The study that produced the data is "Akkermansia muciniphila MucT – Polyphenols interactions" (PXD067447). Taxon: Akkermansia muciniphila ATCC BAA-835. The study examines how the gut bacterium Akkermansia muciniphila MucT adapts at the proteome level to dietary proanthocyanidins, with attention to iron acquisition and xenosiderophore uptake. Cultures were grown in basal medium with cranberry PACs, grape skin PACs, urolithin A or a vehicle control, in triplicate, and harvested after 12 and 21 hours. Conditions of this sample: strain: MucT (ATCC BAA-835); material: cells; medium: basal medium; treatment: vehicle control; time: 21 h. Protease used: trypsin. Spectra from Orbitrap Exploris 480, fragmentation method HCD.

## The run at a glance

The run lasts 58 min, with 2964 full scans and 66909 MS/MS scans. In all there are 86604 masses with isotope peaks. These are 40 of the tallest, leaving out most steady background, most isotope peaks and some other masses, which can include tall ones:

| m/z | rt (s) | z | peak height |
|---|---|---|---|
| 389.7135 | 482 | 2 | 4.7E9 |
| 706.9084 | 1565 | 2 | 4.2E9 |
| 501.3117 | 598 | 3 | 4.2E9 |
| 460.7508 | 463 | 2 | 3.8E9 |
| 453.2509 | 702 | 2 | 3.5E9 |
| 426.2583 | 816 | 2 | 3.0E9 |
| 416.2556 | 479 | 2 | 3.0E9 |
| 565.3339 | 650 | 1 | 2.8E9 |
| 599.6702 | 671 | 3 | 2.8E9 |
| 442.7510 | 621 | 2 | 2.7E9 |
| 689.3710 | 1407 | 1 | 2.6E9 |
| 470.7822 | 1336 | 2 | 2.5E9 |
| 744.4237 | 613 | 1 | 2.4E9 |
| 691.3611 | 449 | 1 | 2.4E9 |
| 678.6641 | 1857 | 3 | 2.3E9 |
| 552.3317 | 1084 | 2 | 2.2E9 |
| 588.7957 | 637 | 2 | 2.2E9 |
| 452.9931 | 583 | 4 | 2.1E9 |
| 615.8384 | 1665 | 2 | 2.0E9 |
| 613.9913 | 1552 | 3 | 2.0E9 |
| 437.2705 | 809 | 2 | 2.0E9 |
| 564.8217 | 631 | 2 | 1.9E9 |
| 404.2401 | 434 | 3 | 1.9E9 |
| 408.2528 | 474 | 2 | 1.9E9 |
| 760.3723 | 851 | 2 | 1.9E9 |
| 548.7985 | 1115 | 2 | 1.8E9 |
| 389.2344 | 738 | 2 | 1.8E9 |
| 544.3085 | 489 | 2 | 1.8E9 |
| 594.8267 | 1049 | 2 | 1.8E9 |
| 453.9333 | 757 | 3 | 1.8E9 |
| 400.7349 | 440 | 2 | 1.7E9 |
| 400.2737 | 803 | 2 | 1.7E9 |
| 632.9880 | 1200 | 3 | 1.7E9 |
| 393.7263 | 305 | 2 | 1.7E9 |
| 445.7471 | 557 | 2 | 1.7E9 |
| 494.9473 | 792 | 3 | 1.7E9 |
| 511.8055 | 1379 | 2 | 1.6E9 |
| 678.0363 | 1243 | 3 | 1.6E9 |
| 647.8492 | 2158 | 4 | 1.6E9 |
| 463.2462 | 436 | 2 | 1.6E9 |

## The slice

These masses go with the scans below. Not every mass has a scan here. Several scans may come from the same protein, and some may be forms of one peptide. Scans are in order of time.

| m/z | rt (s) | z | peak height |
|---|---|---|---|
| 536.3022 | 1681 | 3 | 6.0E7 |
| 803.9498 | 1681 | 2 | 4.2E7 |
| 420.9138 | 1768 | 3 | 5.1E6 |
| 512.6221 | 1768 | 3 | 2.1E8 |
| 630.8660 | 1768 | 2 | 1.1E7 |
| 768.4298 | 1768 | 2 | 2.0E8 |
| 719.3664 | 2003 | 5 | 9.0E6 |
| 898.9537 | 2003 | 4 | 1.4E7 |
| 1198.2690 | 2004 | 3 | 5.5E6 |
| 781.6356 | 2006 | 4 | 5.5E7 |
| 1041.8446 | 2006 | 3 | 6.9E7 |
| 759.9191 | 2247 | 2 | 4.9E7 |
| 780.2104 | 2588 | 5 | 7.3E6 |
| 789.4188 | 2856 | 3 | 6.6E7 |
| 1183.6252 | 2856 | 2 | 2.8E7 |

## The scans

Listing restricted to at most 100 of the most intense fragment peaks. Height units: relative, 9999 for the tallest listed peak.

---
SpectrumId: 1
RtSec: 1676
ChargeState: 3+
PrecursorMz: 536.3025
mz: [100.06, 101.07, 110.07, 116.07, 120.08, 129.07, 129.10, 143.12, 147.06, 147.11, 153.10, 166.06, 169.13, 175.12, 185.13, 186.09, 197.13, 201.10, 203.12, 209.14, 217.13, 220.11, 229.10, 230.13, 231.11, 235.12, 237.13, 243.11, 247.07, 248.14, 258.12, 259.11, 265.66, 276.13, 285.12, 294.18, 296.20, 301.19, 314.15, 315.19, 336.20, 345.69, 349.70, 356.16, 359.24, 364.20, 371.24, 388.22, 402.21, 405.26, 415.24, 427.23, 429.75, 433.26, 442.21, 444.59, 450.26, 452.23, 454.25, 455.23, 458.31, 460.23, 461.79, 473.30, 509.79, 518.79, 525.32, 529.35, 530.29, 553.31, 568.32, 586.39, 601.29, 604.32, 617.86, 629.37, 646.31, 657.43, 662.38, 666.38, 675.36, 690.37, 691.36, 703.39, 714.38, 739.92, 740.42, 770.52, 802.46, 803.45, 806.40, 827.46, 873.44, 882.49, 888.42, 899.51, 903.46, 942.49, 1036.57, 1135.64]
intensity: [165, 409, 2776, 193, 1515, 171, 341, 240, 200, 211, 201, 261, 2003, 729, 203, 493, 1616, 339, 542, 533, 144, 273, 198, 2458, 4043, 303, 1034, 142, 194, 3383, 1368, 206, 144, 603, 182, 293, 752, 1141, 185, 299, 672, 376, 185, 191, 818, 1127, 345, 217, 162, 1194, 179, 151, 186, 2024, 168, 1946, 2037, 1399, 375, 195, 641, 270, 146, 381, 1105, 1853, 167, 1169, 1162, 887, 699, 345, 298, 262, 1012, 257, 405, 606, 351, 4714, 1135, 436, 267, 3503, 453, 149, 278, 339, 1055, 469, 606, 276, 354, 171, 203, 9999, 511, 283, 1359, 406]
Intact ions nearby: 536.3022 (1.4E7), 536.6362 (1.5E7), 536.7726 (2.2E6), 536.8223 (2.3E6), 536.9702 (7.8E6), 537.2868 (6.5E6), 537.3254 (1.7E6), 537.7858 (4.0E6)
Match: QFPVVHPVC[Propionamide]AVALR
Assignment confidence: highly likely
Next best: none
Peaks accounted for: 175.12 (y1) | 359.24 (y3) | 458.31 (y4) | 529.35 (y5) | 703.39 (y6) | 802.46 (y7) | 899.51 (y8) | 450.26 (y8++) | 1036.57 (y9) | 518.79 (y9++) | 1135.64 (y10) | 568.32 (y10++) | 617.86 (y11++) | 666.38 (y12++) | 444.59 (y12+++) | 739.92 (y13++) | 276.13 (b2) | 882.49 (y8-NH3) | 258.12 (b2-H2O) | 259.11 (b2-NH3) | 356.16 (b3-NH3) | 455.23 (b4-NH3) | 553.31 (b5-H2O) | 690.37 (b6-H2O) | 691.36 (b6-NH3) | 345.69 (b6-H2O++) | 101.07 (a1) | 248.14 (a2) | 530.29 (precursor-H2O+++) | 169.13 (int. PV-CO) | 185.13 (int. AL) | 197.13 (int. PV) | 209.14 (int. VH-CO) | 235.12 (int. HP) | 237.13 (int. VH) | 296.20 (int. PVV) | 336.20 (int. VVH) | 433.26 (int. PVVH) | 442.21 (int. PVC[Propionamide]A) | 629.37 (int. PVVHPV) | 110.07 (immonium H) | 120.08 (immonium F)

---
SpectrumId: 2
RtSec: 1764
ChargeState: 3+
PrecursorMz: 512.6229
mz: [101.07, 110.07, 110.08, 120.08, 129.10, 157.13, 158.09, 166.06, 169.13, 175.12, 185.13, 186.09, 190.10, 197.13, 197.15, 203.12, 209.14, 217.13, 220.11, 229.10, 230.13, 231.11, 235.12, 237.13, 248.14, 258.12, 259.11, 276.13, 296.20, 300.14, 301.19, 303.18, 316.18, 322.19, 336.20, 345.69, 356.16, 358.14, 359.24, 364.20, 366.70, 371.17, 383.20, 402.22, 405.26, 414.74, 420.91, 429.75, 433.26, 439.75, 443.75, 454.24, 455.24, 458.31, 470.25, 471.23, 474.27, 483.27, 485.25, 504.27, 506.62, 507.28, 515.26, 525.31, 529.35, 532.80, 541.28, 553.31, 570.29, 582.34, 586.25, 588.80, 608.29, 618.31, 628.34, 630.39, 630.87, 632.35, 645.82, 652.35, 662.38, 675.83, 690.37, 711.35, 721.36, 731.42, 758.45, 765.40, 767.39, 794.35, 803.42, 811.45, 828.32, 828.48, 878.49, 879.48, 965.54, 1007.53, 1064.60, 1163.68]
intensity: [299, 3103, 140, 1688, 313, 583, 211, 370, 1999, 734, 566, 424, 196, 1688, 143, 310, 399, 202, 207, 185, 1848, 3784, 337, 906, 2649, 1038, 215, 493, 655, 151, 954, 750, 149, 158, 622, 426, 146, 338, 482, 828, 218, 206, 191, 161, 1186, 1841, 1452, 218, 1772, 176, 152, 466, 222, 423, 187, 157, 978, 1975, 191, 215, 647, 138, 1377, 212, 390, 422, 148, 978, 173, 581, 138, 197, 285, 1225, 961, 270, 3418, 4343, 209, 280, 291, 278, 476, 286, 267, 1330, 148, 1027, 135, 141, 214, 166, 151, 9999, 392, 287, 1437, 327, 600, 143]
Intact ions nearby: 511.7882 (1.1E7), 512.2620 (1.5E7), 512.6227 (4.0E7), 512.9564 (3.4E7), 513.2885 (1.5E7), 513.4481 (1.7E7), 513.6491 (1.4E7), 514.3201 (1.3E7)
Relative to scan 1, the neutral mass is about 71.04 Da lighter. Recurring here: scan 1's b2, y1, y3, y4 and y5. Shifted by that mass, divided by the ion's charge: scan 1's y6 to 632.35, y7 to 731.42, y8 to 828.48, y8++ to 414.74, y9 to 965.54.
Match: QFPVVHPVCAVALR
Assignment confidence: almost certain
Next best: none
Peaks accounted for: 175.12 (y1) | 359.24 (y3) | 458.31 (y4) | 529.35 (y5) | 632.35 (y6) | 731.42 (y7) | 828.48 (y8) | 414.74 (y8++) | 965.54 (y9) | 483.27 (y9++) | 1064.60 (y10) | 532.80 (y10++) | 1163.68 (y11) | 582.34 (y11++) | 630.87 (y12++) | 420.91 (y12+++) | 276.13 (b2) | 158.09 (y1-NH3) | 811.45 (y8-NH3) | 258.12 (b2-H2O) | 259.11 (b2-NH3) | 356.16 (b3-NH3) | 454.24 (b4-H2O) | 553.31 (b5-H2O) | 690.37 (b6-H2O) | 345.69 (b6-H2O++) | 443.75 (b8-H2O++) | 101.07 (a1) | 248.14 (a2) | 506.62 (precursor-H2O+++) | 169.13 (int. PV-CO) | 197.13 (int. PV) | 209.14 (int. VH-CO) | 235.12 (int. HP) | 237.13 (int. VH) | 296.20 (int. PVV) | 336.20 (int. VVH) | 371.17 (int. PVCA) | 433.26 (int. PVVH) | 470.25 (int. PVCAV) | 541.28 (int. PVCAVA) | 110.07 (immonium H) | 120.08 (immonium F)
Further peaks fit a co-eluting peptide: IADPMELHLPDAGR [z=3] - 185.13 (b2) | 303.18 (y3) | 515.26 (y5) | 628.34 (y6) | 765.40 (y7) | 878.49 (y8) | 1007.53 (y9)

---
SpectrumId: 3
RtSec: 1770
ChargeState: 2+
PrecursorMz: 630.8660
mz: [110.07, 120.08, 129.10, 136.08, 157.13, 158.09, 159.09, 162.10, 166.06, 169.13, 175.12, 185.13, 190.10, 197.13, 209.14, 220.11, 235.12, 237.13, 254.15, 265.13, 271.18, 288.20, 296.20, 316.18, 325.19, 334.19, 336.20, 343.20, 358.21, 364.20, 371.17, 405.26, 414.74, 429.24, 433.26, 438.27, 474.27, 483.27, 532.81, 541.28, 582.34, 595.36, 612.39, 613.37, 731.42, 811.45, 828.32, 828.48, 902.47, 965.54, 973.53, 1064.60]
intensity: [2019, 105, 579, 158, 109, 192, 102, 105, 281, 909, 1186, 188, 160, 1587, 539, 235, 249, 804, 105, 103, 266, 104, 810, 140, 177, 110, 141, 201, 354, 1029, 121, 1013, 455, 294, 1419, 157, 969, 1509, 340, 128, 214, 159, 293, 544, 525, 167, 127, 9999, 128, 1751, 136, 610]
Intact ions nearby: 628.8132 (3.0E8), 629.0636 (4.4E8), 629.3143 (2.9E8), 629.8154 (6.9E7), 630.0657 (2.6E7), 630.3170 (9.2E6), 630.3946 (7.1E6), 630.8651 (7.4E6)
Relative to scan 2, this peptide measures about 275.13 Da lighter. The two peak together, so the shorter may have broken off the longer in the ion source. Recurring here: scan 2's y7, y8, y8++, y9, y9++, y10, y10++ and y11++.
Match: PVVHPVCAVALR
Assignment confidence: almost certain
Next best: none
Peaks accounted for: 175.12 (y1) | 288.20 (y2) | 731.42 (y7) | 828.48 (y8) | 414.74 (y8++) | 965.54 (y9) | 483.27 (y9++) | 1064.60 (y10) | 532.81 (y10++) | 582.34 (y11++) | 197.13 (b2) | 296.20 (b3) | 433.26 (b4) | 973.53 (b10) | 158.09 (y1-NH3) | 271.18 (y2-NH3) | 811.45 (y8-NH3) | 169.13 (a2) | 405.26 (a4) | 157.13 (int. AL-CO) | 185.13 (int. AL) | 209.14 (int. VH-CO) | 235.12 (int. HP) | 237.13 (int. VH) | 334.19 (int. VHP) | 336.20 (int. VVH) | 371.17 (int. PVCA) | 541.28 (int. PVCAVA) | 110.07 (immonium H)

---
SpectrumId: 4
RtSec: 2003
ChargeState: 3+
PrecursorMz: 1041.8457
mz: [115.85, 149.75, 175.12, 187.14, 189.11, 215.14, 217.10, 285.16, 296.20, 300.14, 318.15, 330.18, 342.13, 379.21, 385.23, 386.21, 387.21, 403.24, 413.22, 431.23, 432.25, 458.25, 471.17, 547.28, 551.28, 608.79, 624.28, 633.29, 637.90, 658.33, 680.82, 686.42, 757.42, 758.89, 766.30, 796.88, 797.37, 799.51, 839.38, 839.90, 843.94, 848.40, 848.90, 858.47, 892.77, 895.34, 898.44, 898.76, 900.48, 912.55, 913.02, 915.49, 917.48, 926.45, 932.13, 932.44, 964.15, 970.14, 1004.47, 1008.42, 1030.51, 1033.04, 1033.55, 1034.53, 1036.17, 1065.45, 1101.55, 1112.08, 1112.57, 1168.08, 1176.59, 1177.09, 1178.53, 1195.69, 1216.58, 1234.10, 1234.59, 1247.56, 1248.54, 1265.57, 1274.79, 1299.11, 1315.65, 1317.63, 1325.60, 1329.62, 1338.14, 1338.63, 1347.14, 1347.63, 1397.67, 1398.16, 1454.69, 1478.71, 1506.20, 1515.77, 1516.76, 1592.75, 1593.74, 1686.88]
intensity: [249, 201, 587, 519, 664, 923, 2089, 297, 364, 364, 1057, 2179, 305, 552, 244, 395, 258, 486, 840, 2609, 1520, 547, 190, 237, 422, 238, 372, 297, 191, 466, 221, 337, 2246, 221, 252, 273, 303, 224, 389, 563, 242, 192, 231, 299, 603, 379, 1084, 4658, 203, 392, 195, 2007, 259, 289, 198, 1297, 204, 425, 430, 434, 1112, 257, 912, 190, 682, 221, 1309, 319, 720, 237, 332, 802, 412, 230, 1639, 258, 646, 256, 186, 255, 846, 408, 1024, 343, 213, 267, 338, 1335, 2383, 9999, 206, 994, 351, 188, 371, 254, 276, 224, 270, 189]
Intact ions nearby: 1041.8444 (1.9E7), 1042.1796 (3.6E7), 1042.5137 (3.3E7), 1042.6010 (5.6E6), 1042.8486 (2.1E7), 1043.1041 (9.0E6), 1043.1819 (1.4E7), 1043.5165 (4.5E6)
Match: ICLTPEDEGTHELGLSIVDADGTPLDKER
Assignment confidence: almost certain
Next best: none
Peaks accounted for: 175.12 (y1) | 432.25 (y3) | 547.28 (y4) | 757.42 (y6) | 379.21 (y6++) | 858.47 (y7) | 915.49 (y8) | 458.25 (y8++) | 1030.51 (y9) | 1101.55 (y10) | 551.28 (y10++) | 1216.58 (y11) | 608.79 (y11++) | 1315.65 (y12) | 658.33 (y12++) | 1515.77 (y14) | 1033.04 (y19++) | 1176.59 (y22++) | 1234.10 (y23++) | 1347.14 (y25++) | 1397.67 (y26++) | 217.10 (b2) | 330.18 (b3) | 431.23 (b4) | 848.40 (b16++) | 1168.08 (y22-NH3++) | 1338.14 (y25-H2O++) | 1338.63 (y25-NH3++) | 413.22 (b4-H2O) | 189.11 (a2) | 403.24 (a4) | 1036.17 (precursor-NH3+++) | 187.14 (int. LT-CO) | 215.14 (int. LT) | 300.14 (int. CLT-H2O) | 318.15 (int. CLT) | 342.13 (int. PED) | 471.17 (int. PEDE) | 848.90 (b16++ M+1) | 1177.09 (y22++ M+1) | 1516.76 (y14 M+1)

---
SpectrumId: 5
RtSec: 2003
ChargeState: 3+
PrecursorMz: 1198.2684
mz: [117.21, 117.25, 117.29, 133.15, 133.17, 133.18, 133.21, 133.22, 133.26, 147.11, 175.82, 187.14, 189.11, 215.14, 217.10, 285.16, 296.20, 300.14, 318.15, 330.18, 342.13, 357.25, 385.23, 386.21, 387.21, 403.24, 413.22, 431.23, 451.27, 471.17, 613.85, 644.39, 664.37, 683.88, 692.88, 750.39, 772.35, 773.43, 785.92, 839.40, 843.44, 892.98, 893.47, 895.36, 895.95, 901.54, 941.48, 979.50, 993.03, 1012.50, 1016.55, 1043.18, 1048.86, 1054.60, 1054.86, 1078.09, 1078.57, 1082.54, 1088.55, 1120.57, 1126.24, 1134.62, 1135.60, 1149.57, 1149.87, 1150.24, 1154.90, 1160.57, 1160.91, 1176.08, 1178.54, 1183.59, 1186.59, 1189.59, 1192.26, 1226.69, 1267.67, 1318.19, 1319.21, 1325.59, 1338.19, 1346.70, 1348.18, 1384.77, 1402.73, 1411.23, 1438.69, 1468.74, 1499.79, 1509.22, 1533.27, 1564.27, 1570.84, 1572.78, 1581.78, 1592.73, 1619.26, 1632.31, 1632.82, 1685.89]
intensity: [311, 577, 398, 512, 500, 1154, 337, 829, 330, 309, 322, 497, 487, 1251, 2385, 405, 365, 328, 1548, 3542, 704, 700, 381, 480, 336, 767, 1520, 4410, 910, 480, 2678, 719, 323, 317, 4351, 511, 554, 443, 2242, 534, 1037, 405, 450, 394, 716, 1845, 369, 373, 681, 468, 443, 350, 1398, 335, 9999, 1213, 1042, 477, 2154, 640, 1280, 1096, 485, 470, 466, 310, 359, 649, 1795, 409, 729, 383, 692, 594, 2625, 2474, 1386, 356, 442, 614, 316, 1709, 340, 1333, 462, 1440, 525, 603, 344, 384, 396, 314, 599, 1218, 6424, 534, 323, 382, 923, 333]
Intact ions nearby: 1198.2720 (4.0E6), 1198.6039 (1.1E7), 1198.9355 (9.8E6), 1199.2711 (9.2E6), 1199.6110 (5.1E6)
Compared with scan 4, this peptide measures about 469.27 Da heavier. Recurring here: that scan's b2, b3 and b4. Moved by the same mass, divided by the ion's charge: that scan's y1 to 644.39 (y5 here), y3 to 901.54 (y7 here), y4 to 1016.55 (y8 here), y6 to 1226.69 (y10 here), y6++ to 613.85 (y10++ here).
Match: ICLTPEDEGTHELGLSIVDADGTPLDKERMPIK
Assignment confidence: almost certain
Next best: none
Peaks accounted for: 147.11 (y1) | 357.25 (y3) | 644.39 (y5) | 773.43 (y6) | 901.54 (y7) | 451.27 (y7++) | 1016.55 (y8) | 1226.69 (y10) | 613.85 (y10++) | 664.37 (y11++) | 1384.77 (y12) | 692.88 (y12++) | 1499.79 (y13) | 750.39 (y13++) | 1570.84 (y14) | 785.92 (y14++) | 1685.89 (y15) | 843.44 (y15++) | 892.98 (y16++) | 993.03 (y18++) | 1078.09 (y20++) | 1134.62 (y21++) | 1267.67 (y23++) | 1318.19 (y24++) | 1346.70 (y25++) | 1411.23 (y26++) | 1468.74 (y27++) | 1533.27 (y28++) | 1581.78 (y29++) | 1632.31 (y30++) | 1088.55 (y30+++) | 1126.24 (y31+++) | 1160.57 (y32+++) | 217.10 (b2) | 330.18 (b3) | 431.23 (b4) | 772.35 (b7) | 1325.59 (b12) | 683.88 (y12-H2O++) | 1338.19 (y25-NH3++) | 1402.73 (y26-NH3++) | 1572.78 (y29-H2O++) | 413.22 (b4-H2O) | 1178.54 (b11-H2O) | 839.40 (b16-H2O++) | 895.95 (b17-H2O++) | 189.11 (a2) | 403.24 (a4) | 1192.26 (precursor-H2O+++) | 187.14 (int. LT-CO) | 215.14 (int. LT) | 300.14 (int. CLT-H2O) | 318.15 (int. CLT) | 342.13 (int. PED) | 471.17 (int. PEDE) | 1160.91 (y32+++ M+1) | 1632.82 (y30++ M+1)

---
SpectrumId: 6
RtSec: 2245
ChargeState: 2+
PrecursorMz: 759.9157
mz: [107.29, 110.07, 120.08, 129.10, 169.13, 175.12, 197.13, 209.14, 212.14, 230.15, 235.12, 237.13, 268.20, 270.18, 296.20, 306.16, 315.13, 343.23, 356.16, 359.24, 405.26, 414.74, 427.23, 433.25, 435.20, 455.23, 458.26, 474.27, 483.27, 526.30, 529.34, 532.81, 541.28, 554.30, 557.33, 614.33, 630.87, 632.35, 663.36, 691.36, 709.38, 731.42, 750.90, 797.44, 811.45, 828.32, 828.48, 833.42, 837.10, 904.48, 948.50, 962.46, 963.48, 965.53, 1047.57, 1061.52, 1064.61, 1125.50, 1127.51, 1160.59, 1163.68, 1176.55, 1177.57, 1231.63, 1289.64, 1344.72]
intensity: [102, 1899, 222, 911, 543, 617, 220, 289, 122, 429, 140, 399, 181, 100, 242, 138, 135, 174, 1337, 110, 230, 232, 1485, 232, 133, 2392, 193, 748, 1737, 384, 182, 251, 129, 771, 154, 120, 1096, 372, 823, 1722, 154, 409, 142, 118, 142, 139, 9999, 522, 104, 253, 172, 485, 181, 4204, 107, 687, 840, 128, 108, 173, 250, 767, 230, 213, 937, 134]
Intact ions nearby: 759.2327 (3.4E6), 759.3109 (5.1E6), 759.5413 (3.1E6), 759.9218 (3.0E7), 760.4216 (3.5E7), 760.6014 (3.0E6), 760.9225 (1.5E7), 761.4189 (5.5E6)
Compared with scan 2, the neutral mass is about 17.03 Da lighter. The peaks in common include scan 2's y8, y8++, y9, y9++, y10, y10++, y11 and y12++.
Match: [Gln->pyro-Glu]-QFPVVHPVCAVALR
Assignment confidence: almost certain
Next best: none
Peaks accounted for: 175.12 (y1) | 359.24 (y3) | 529.34 (y5) | 632.35 (y6) | 731.42 (y7) | 828.48 (y8) | 414.74 (y8++) | 965.53 (y9) | 483.27 (y9++) | 1064.61 (y10) | 532.81 (y10++) | 1163.68 (y11) | 630.87 (y12++) | 356.16 (b3) | 455.23 (b4) | 554.30 (b5) | 691.36 (b6) | 1061.52 (b10) | 1160.59 (b11) | 1231.63 (b12) | 1344.72 (b13) | 811.45 (y8-NH3) | 948.50 (y9-NH3) | 1047.57 (y10-NH3) | 427.23 (a4) | 526.30 (a5) | 663.36 (a6) | 169.13 (int. PV-CO) | 197.13 (int. PV) | 209.14 (int. VH-CO) | 235.12 (int. HP) | 237.13 (int. VH) | 296.20 (int. PVV) | 541.28 (int. PVCAVA) | 110.07 (immonium H) | 120.08 (immonium F)
Further peaks fit a co-eluting peptide: TKLDVEGILDEMR [z=2] - 230.15 (b2) | 306.16 (y2) | 343.23 (b3) | 435.20 (y3) | 458.26 (b4) | 557.33 (b5) | 833.42 (y7) | 962.46 (y8) | 1176.55 (y10) | 1289.64 (y11)

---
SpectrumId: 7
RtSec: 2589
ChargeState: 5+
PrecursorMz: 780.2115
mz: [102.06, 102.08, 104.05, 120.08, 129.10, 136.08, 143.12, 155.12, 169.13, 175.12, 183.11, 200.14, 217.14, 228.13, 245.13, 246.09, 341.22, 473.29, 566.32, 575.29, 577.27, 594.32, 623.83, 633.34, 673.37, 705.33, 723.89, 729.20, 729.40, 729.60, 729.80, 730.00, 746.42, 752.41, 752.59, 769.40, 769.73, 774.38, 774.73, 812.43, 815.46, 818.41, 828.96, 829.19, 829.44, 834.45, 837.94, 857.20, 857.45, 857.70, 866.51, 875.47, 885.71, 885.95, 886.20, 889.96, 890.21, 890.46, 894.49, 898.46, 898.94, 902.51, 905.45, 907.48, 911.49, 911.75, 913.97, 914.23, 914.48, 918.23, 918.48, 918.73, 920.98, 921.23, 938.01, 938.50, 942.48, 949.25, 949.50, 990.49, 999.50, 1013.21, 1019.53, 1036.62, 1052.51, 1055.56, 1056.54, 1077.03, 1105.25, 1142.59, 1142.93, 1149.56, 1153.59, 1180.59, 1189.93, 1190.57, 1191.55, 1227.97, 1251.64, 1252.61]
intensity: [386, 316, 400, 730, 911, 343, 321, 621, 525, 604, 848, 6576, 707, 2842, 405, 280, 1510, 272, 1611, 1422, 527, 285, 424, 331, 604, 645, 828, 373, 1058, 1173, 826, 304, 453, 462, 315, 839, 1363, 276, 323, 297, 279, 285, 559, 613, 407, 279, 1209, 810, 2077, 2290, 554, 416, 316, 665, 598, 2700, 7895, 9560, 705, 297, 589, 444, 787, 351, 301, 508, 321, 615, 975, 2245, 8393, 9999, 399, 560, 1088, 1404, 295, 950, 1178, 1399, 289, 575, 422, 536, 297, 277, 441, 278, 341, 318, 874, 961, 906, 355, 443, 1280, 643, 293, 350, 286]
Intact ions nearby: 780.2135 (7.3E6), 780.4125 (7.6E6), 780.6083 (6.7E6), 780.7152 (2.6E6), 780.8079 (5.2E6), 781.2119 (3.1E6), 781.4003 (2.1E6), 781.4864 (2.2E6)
Match: NLIMNFQGLRFEKPGNYSIDLTVDGELASRVPFR
Assignment confidence: highly likely
Next best: none
Peaks accounted for: 175.12 (y1) | 473.29 (y8++) | 566.32 (y10++) | 623.83 (y11++) | 673.37 (y12++) | 723.89 (y13++) | 837.94 (y15++) | 894.49 (y16++) | 938.01 (y17++) | 1019.53 (y18++) | 1153.59 (y21++) | 769.40 (y21+++) | 1055.56 (y28+++) | 1142.59 (y30+++) | 228.13 (b2) | 341.22 (b3) | 594.32 (b10++) | 815.46 (y7-NH3) | 200.14 (a2) | 102.06 (immonium E) | 104.05 (immonium M) | 120.08 (immonium F) | 136.08 (immonium Y) | 769.73 (y21+++ M+1) | 938.50 (y17++ M+1) | 1142.93 (y30+++ M+1)

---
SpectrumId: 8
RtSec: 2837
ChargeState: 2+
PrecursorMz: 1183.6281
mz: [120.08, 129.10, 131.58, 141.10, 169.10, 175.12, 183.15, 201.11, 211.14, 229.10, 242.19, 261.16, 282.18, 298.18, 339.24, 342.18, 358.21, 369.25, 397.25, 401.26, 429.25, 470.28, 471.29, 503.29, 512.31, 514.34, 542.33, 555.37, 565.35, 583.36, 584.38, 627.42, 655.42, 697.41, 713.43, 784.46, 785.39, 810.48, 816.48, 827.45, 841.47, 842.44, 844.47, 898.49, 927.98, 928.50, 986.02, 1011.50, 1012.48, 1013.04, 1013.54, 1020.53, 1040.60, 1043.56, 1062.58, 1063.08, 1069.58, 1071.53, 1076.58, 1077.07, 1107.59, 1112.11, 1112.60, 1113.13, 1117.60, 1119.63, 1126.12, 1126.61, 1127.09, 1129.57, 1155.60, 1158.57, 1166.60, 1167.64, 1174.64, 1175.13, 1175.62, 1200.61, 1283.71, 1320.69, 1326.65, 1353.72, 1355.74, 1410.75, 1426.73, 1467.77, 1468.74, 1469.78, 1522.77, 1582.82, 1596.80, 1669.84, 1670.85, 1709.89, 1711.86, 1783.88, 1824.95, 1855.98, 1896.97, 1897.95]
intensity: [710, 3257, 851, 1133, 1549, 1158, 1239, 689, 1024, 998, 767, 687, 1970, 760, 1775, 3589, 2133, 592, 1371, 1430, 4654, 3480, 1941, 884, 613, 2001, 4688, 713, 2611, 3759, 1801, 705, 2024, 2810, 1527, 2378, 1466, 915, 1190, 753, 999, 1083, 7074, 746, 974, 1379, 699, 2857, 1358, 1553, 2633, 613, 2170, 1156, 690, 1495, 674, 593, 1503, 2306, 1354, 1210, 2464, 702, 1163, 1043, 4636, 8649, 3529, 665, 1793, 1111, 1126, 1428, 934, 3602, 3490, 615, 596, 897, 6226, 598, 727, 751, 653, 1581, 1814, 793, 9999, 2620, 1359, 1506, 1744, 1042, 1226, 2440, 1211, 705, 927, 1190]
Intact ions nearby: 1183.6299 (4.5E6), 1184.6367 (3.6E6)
Match: MPIKINFPVPAFPEGASFFTR
Assignment confidence: almost certain
Next best: none
Peaks accounted for: 175.12 (y1) | 785.39 (y7) | 1011.50 (y9) | 1158.57 (y10) | 1326.65 (y12) | 1522.77 (y14) | 1669.84 (y15) | 1783.88 (y16) | 1896.97 (y17) | 1013.04 (y18++) | 1069.58 (y19++) | 229.10 (b2) | 342.18 (b3) | 470.28 (b4) | 583.36 (b5) | 697.41 (b6) | 844.47 (b7) | 1040.60 (b9) | 1355.74 (b12) | 1709.89 (b16) | 565.35 (b5-H2O) | 827.45 (b7-NH3) | 1119.63 (b10-H2O) | 201.11 (a2) | 555.37 (a5) | 816.48 (a7) | 339.24 (int. PIK) | 713.43 (int. PIKINF) | 120.08 (immonium F) | 1013.54 (y18++ M+1) | 1670.85 (y15 M+1)

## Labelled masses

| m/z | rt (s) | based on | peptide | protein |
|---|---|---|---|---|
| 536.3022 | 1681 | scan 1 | QFPVVHPVC[Propionamide]AVALR | Uncharacterized protein (B2UMZ5) |
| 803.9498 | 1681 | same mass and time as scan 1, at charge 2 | QFPVVHPVC[Propionamide]AVALR | Uncharacterized protein (B2UMZ5) |
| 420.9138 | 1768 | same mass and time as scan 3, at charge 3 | PVVHPVCAVALR | Uncharacterized protein (B2UMZ5) |
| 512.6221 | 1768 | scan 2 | QFPVVHPVCAVALR | Uncharacterized protein (B2UMZ5) |
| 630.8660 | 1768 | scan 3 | PVVHPVCAVALR | Uncharacterized protein (B2UMZ5) |
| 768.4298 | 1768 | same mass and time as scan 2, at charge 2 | QFPVVHPVCAVALR | Uncharacterized protein (B2UMZ5) |
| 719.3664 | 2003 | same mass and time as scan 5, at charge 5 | ICLTPEDEGTHELGLSIVDADGTPLDKERMPIK | Uncharacterized protein (B2UMZ5) |
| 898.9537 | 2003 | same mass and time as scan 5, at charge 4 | ICLTPEDEGTHELGLSIVDADGTPLDKERMPIK | Uncharacterized protein (B2UMZ5) |
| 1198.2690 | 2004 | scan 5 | ICLTPEDEGTHELGLSIVDADGTPLDKERMPIK | Uncharacterized protein (B2UMZ5) |
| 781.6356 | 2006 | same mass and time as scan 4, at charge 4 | ICLTPEDEGTHELGLSIVDADGTPLDKER | Uncharacterized protein (B2UMZ5) |
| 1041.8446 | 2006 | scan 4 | ICLTPEDEGTHELGLSIVDADGTPLDKER | Uncharacterized protein (B2UMZ5) |
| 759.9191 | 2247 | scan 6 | [Gln->pyro-Glu]-QFPVVHPVCAVALR | Uncharacterized protein (B2UMZ5) |
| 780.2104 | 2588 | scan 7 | NLIMNFQGLRFEKPGNYSIDLTVDGELASRVPFR | Uncharacterized protein (B2UMZ5) |
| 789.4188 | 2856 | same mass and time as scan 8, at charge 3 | MPIKINFPVPAFPEGASFFTR | Uncharacterized protein (B2UMZ5) |
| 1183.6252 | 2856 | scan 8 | MPIKINFPVPAFPEGASFFTR | Uncharacterized protein (B2UMZ5) |

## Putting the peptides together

- Scans 1, 2, 3, 4, 5, 6, 7 and 8: 6 peptides of Uncharacterized protein (Amuc_0362, B2UMZ5). These scans cover residues 32-129 of its 140 residues.